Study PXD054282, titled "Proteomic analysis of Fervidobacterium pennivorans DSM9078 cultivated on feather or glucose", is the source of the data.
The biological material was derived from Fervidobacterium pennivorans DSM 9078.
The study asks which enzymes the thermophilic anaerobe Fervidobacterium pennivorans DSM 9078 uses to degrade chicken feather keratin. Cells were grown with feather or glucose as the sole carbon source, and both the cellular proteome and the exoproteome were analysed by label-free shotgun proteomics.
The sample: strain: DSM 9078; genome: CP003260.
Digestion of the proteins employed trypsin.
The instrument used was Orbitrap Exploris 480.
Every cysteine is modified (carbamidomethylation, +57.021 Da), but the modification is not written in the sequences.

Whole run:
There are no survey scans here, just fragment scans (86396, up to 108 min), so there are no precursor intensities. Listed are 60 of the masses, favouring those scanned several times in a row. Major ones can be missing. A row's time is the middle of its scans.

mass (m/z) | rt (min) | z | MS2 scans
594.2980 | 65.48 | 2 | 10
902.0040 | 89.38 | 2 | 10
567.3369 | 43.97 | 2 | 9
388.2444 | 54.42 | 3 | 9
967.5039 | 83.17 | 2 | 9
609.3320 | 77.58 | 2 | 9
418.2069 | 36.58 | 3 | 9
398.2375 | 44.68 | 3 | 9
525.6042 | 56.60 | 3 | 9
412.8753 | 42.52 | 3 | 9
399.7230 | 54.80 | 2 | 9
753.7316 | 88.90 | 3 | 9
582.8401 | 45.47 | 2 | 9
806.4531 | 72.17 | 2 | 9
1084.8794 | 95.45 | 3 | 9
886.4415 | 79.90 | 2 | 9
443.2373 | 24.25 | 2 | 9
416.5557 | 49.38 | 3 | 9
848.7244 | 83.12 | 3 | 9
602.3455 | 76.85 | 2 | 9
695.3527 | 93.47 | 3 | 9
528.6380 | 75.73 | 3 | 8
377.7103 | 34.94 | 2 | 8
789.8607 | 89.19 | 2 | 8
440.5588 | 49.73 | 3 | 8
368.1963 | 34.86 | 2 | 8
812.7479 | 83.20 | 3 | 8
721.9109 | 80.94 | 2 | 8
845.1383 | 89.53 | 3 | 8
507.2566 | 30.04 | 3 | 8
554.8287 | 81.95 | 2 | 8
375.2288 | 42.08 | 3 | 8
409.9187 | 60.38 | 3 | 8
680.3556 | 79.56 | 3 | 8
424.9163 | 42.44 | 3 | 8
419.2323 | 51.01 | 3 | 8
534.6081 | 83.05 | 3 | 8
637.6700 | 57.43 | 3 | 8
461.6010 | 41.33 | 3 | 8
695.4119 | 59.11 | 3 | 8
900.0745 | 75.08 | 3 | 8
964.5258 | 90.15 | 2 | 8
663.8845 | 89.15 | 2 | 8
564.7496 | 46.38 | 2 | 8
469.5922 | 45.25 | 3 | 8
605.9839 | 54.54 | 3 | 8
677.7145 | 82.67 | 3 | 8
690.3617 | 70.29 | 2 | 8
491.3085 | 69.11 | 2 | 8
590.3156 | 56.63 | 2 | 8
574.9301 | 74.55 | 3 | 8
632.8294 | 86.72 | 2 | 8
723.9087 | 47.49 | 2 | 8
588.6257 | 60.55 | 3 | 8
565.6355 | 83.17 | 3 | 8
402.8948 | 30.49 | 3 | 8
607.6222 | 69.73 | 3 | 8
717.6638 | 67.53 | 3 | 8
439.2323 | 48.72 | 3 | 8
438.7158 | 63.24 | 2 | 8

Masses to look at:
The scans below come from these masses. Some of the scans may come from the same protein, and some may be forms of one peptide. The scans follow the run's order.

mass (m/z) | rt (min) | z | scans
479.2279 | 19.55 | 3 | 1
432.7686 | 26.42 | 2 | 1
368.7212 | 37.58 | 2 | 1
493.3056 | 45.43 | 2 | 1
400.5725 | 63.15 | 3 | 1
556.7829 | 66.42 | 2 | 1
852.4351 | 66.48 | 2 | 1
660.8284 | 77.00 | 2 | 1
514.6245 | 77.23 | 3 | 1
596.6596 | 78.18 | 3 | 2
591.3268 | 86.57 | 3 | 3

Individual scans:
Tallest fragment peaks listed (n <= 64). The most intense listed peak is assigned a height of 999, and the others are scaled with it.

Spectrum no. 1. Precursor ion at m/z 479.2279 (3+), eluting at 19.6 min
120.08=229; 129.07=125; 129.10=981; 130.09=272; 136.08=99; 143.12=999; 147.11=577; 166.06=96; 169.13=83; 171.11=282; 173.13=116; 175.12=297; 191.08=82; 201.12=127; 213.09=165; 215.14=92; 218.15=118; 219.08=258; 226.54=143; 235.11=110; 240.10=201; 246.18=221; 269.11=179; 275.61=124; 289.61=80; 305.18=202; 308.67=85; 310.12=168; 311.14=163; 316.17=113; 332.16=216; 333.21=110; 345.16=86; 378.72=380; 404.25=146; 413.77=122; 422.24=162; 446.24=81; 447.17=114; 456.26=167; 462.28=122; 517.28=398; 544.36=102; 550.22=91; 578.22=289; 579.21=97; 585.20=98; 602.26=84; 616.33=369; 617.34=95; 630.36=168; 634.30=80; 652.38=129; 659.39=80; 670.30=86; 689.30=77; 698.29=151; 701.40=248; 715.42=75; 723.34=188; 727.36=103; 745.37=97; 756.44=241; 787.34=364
Marked peaks:
y1-H2O: 129.10
y1: 147.11
y6: 616.33
b5: 578.22
y1-NH3: 130.09
y3: 305.18
b2: 269.11
int(HGD): 310.12
y4: 404.25
y2-NH3: 201.12
y2: 218.15
int(HGDH): 447.17
y7-H2O: 727.36
y7: 745.37
a5: 550.22
y6 2+: 308.67
b5 2+: 289.61
Plausible peptides:
#1 MHGDHIEPDVSAK, probability 99%
Looks chimeric with: EQAIAEAAR (2+), giving y1 175.12, y4 446.24, y5 517.28, y6 630.36, y7 701.40

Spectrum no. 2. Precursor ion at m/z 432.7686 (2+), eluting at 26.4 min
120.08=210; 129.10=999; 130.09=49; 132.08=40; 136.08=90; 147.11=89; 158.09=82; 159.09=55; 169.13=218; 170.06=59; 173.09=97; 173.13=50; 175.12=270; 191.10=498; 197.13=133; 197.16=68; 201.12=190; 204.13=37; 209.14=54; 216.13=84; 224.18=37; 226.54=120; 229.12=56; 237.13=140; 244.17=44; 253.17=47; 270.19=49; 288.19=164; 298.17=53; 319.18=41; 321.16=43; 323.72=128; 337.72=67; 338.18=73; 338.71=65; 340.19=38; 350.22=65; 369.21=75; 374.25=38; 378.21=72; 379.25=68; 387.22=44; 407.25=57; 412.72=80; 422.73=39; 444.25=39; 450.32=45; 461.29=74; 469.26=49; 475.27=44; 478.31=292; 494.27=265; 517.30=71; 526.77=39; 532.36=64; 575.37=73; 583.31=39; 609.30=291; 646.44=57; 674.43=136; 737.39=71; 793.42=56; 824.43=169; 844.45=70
Marked peaks:
y2: 191.10
b4: 478.31
b5 2+: 288.19
b6: 674.43
y2-H2O: 173.09
y4-H2O: 369.21
b4-NH3: 461.29
b5: 575.37
b3: 379.25
b6 2+: 337.72
int(LHV): 350.22
a6: 646.44
int(PVT): 298.17
a4: 450.32
y4: 387.22
b2-H2O: 224.18
Plausible peptides:
#1 KLHVPVTA, probability 85%
#2 something unlisted, probability 15%

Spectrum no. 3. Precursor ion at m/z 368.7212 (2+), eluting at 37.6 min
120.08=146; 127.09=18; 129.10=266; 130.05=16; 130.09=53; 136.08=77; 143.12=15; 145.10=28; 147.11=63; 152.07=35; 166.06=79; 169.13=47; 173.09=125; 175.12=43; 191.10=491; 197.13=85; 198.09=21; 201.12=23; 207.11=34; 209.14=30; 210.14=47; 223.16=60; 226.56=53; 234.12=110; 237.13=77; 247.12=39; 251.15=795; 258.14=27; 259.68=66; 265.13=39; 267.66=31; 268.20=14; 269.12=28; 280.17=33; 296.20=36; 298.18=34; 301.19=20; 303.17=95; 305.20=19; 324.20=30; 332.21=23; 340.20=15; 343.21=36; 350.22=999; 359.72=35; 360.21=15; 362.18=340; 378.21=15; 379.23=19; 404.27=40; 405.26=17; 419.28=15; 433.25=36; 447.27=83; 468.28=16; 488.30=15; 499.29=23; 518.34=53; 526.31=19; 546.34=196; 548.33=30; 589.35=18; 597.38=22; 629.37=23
Relative to scan 2, this peptide measures about 128.09 Da lighter. The peaks in common include scan 2's y2. Shifted by that mass: that scan's b3 to 251.15 (b2 here), b4 to 350.22 (b3 here), b5 to 447.27 (b4 here), b6 to 546.34 (b5 here).
Marked peaks:
b3: 350.22
b2: 251.15
y2: 191.10
b5: 546.34
y2-H2O: 173.09
y6-H2O 2+: 303.17
int(VP): 197.13
b4: 447.27
int(HV): 237.13
a2: 223.16
a5: 518.34
int(VP-CO): 169.13
int(VPV): 296.20
prec-H2O 2+: 359.72
int(PVT): 298.18
int(PVT-H2O): 280.17
int(HV-CO): 209.14
b6 2+: 324.20
b6-H2O: 629.37
int(VT): 201.12
b3-H2O: 332.21
y5-H2O: 468.28
a4: 419.28
Plausible peptides:
#1 LHVPVTA, probability 90%

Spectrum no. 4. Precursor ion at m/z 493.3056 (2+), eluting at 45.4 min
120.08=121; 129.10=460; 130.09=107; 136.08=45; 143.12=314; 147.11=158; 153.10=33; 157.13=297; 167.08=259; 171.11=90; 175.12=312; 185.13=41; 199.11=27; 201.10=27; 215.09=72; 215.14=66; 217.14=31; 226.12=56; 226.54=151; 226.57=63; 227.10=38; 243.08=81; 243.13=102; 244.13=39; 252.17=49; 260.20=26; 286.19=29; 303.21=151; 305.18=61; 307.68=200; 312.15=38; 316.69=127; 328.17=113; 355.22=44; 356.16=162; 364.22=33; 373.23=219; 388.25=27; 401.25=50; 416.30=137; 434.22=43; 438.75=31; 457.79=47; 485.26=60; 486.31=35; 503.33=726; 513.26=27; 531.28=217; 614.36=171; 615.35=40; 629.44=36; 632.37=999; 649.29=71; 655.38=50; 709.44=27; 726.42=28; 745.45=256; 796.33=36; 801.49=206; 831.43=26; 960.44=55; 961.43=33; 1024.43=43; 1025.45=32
Marked peaks:
y1-H2O: 129.10
a2: 157.13
y7: 801.49
y1: 147.11
y1-NH3: 130.09
b5: 485.26
y7 2+: 401.25
y8 2+: 457.79
b2: 185.13
y5: 629.44
y6-NH3 2+: 364.22
b7: 726.42
y3: 388.25
y2: 260.20
Plausible peptides:
#1 AIGDKIQIK, probability 90%

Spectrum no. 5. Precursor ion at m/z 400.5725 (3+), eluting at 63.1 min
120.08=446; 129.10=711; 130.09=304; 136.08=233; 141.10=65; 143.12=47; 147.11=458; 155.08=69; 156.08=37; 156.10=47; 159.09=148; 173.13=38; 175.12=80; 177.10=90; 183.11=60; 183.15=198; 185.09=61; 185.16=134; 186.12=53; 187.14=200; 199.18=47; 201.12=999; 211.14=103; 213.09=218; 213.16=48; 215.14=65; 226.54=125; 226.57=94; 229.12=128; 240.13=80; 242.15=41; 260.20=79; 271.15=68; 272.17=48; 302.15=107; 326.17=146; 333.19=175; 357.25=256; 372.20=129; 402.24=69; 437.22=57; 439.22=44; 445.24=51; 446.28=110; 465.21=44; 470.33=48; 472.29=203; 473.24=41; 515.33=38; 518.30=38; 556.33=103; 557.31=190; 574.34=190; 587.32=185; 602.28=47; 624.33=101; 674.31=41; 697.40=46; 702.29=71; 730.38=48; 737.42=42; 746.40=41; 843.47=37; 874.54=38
Marked peaks:
y1-H2O: 129.10
y1: 147.11
imm F: 120.08
y1-NH3: 130.09
y3: 357.25
b2: 213.09
b3: 326.17
y2: 260.20
a2: 185.09
a4: 445.24
b6: 730.38
y4: 470.33
b5: 602.28
b4: 473.24
y7: 874.54
b9-H2O 2+: 518.30
b7: 843.47
Plausible peptides:
#1 PDLFEKIPIK, probability 99%

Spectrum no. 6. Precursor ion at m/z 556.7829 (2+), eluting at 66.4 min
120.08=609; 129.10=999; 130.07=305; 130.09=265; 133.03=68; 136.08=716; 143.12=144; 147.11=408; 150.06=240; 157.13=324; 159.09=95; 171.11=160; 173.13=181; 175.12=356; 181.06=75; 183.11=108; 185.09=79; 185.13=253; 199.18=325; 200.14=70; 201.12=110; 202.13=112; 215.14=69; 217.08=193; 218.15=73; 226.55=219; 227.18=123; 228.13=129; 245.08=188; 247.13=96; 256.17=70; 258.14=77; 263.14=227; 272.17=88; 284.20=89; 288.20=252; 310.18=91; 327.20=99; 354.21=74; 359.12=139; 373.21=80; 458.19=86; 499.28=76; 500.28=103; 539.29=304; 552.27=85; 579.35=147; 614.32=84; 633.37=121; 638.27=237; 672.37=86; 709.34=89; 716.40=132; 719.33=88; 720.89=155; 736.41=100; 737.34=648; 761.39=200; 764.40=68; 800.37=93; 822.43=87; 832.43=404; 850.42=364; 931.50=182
Marked peaks:
b8: 737.34
b9: 850.42
y1: 150.06
b7: 638.27
y2: 263.14
a8: 709.34
b8-H2O: 719.33
a9: 822.43
Plausible peptides:
#1 TGHGPGMVIIM, probability 75%
#2 something unlisted, probability 25%

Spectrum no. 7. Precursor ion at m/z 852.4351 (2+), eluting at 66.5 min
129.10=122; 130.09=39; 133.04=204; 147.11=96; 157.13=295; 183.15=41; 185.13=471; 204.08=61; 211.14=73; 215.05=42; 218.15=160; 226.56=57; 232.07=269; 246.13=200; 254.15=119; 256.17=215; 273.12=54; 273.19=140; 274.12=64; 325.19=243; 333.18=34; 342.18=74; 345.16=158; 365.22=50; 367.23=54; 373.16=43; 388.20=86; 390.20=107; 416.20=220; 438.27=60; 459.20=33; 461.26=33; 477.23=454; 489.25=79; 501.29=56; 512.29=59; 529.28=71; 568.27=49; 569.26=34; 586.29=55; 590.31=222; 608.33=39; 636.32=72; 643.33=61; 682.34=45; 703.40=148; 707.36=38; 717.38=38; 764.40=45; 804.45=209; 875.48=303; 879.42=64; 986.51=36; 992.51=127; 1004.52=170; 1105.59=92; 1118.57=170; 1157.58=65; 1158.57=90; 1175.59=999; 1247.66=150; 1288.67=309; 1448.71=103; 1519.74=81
Marked peaks:
y12: 1175.59
b2: 185.13
y5: 477.23
y13: 1288.67
y9: 875.48
a2: 157.13
int(AC): 232.07
y6: 590.31
b4: 416.20
b3: 256.17
y8: 804.45
imm C(cam): 133.04
int(CI-CO): 246.13
y11: 1118.57
y10: 1004.52
y2: 218.15
int(LAC): 345.16
y7: 703.40
y1-H2O: 129.10
y4: 390.20
y14: 1448.71
y1: 147.11
y12-NH3: 1158.57
a4: 388.20
y15: 1519.74
b5: 529.28
y12-H2O: 1157.58
int(CI): 274.12
int(AC-CO): 204.08
a5: 501.29
y1-NH3: 130.09
y10-H2O: 986.51
y3: 333.18
Plausible peptides:
#1 ALACIGNEATLISGDAK, probability 99%

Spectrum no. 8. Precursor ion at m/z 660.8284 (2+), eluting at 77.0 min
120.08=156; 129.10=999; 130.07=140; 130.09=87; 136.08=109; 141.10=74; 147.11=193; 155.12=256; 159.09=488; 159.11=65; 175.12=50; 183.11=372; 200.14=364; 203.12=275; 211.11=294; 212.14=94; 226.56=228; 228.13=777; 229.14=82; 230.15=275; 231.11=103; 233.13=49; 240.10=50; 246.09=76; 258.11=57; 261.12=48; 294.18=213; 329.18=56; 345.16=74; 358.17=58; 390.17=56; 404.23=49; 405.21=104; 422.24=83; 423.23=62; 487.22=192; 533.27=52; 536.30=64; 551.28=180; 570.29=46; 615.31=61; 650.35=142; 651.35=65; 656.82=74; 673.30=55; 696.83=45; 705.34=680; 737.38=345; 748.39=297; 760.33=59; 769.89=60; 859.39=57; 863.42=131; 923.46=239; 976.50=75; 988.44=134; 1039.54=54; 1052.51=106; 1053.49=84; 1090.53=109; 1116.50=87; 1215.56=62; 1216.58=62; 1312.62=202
Marked peaks:
y1-H2O: 129.10
y6: 748.39
a2: 203.12
y1: 147.11
imm F: 120.08
y7: 863.42
y9: 1090.53
y3-H2O: 405.21
b2: 231.11
y1-NH3: 130.09
y8: 976.50
b3: 345.16
y4: 536.30
y3: 423.23
Plausible peptides:
#1 VMNIDPDLFEK, probability 95%
Looks chimeric with: LNLTKPPYEWSVEQFK (3+), giving b2 228.13, y2 294.18, y3 422.24, y4 551.28, y6 737.38, y7 923.46, y8 1052.51, y9 1215.56, y10 1312.62

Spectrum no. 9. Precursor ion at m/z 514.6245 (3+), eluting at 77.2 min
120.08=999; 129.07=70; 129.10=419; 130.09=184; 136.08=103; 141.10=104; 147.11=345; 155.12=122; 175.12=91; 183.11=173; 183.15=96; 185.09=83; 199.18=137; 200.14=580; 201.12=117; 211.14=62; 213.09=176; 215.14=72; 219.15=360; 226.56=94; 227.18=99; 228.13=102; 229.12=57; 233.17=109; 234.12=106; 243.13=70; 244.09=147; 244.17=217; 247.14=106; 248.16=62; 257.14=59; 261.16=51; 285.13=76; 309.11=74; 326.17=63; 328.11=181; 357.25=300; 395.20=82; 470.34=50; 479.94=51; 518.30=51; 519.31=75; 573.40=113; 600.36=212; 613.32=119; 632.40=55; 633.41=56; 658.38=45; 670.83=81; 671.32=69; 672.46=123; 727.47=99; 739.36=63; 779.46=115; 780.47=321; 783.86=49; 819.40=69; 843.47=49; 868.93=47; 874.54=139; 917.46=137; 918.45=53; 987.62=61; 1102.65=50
Relative to scan 5, this peptide measures about 342.16 Da heavier. Shared peaks include that scan's y1, y3, y4 and y7.
Marked peaks:
imm F: 120.08
a2: 200.14
y1-H2O: 129.10
y1: 147.11
y3: 357.25
y10 2+: 600.36
y1-NH3: 130.09
int(DPD): 328.11
y7: 874.54
b2: 228.13
y6: 727.47
int(IDP): 326.17
y8: 987.62
int(LFEK): 518.30
y4: 470.34
y9: 1102.65
Plausible peptides:
#1 NIDPDLFEKIPIK, probability 99%

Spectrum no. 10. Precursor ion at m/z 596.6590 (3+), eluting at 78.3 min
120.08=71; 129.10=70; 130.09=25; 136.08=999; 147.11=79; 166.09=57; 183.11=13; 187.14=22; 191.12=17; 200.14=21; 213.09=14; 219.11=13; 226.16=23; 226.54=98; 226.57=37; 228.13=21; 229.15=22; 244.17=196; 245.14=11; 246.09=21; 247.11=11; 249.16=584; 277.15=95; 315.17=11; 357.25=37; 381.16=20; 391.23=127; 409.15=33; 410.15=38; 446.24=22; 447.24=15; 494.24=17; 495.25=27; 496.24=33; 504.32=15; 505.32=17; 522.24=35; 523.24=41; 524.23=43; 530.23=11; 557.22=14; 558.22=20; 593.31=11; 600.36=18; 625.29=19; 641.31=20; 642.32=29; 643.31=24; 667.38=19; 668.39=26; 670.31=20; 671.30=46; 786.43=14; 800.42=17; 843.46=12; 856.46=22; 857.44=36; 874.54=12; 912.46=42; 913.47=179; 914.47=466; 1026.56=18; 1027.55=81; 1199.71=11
Relative to scan 9, the neutral mass is about 246.10 Da heavier. Recurring here: scan 9's y1, y3, y7 and y10 2+.
Marked peaks:
y1: 147.11
imm F: 120.08
y1-H2O: 129.10
y3: 357.25
y1-NH3: 130.09
y10 2+: 600.36
b2-CH4SO: 183.11
y7: 874.54
b2: 247.11
y10: 1199.71
Plausible peptides:
#1 VM(ox)NIDPDLFEKIPIK, probability 80%
#2 VM(ox)NIDPDLFEKIIPK, probability 5%

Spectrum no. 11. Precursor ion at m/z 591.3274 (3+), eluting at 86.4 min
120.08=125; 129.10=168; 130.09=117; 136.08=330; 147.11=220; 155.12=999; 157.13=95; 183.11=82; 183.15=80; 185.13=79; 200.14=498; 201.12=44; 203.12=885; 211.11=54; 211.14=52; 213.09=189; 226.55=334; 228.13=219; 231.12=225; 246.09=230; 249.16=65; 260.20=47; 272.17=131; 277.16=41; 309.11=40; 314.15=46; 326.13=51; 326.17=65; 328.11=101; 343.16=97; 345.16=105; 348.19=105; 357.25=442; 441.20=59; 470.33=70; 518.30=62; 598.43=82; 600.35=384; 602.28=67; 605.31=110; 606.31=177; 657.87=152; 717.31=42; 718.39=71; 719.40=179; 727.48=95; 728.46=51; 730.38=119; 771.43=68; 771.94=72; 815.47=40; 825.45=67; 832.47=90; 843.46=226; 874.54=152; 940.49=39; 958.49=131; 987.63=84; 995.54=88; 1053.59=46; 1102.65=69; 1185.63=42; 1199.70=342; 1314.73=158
Against scan 9, the neutral mass is about 230.11 Da heavier. Recurring here: that scan's y1, y3, y4, y6, y7, y8, y9 and y10 2+.
Marked peaks:
a2: 203.12
y3: 357.25
y10 2+: 600.35
y10: 1199.70
b2: 231.12
y1: 147.11
y1-H2O: 129.10
y11: 1314.73
y7: 874.54
y11 2+: 657.87
imm F: 120.08
int(PDLFEK): 730.38
y1-NH3: 130.09
b3: 345.16
int(DPD): 328.11
int(NID): 343.16
y6: 727.48
y8: 987.63
y5: 598.43
y13 2+ M+1: 771.94
y4: 470.33
y9: 1102.65
y13 2+: 771.43
int(PDLFE): 602.28
int(IDP): 326.17
int(LFEK): 518.30
int(IDPD): 441.20
y2: 260.20
Plausible peptides:
#1 VMNIDPDLFEKIPIK, probability 99%

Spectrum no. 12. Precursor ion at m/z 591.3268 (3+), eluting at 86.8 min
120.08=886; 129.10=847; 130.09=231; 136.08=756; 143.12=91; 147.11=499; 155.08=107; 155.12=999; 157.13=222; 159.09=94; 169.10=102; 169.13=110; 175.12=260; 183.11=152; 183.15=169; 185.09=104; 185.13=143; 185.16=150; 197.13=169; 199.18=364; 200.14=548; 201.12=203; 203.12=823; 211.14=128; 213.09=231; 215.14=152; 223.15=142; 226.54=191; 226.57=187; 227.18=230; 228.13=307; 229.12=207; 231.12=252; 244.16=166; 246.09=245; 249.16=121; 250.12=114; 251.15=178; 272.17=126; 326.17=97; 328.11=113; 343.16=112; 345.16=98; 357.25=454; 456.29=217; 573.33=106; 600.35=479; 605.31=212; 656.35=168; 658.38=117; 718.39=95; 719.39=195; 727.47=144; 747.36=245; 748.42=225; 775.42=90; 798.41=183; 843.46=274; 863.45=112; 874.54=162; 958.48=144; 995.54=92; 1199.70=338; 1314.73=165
The same precursor as scan 11 and at about the same time. Shared peaks include that scan's b3, y1, y3, y6, y7, y10, y10 2+ and y11.
Marked peaks:
imm F: 120.08
y1-H2O: 129.10
a2: 203.12
y1: 147.11
y10 2+: 600.35
y3: 357.25
y10: 1199.70
b2: 231.12
y1-NH3: 130.09
y11: 1314.73
y7: 874.54
y6: 727.47
int(DPD): 328.11
int(NID): 343.16
b3: 345.16
int(IDP): 326.17
Plausible peptides:
#1 VMNIDPDLFEKIPIK, probability 99%

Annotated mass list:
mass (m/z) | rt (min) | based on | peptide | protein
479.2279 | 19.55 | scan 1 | MHGDHIEPDVSAK | DUF4438 domain-containing protein (H9UB73)
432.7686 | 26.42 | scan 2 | KLHVPVTA | DUF4438 domain-containing protein (H9UB73)
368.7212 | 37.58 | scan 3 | LHVPVTA | DUF4438 domain-containing protein (H9UB73)
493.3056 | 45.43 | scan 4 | AIGDKIQIK | DUF4438 domain-containing protein (H9UB73)
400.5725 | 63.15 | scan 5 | PDLFEKIPIK | DUF4438 domain-containing protein (H9UB73)
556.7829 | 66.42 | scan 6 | TGHGPGMVIIM (uncertain) | DUF4438 domain-containing protein (H9UB73), if the peptide is right
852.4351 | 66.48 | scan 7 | ALACIGNEATLISGDAK | DUF4438 domain-containing protein (H9UB73)
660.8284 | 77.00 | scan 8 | VMNIDPDLFEK | DUF4438 domain-containing protein (H9UB73)
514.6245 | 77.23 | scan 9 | NIDPDLFEKIPIK | DUF4438 domain-containing protein (H9UB73)
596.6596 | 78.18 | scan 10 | VM(ox)NIDPDLFEKIPIK (uncertain) | DUF4438 domain-containing protein (H9UB73), if the peptide is right
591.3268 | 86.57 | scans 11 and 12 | VMNIDPDLFEKIPIK | DUF4438 domain-containing protein (H9UB73)

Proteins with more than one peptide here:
- Scans 1, 2, 3, 4, 5, 7, 8, 9, 11 and 12: 9 peptides of DUF4438 domain-containing protein (Ferpe_0637, H9UB73). These scans cover residues 67-79, 91-107, 134-142, 158-172 and 177-184 of its 294 residues. Scans 6 and 10 may belong here too.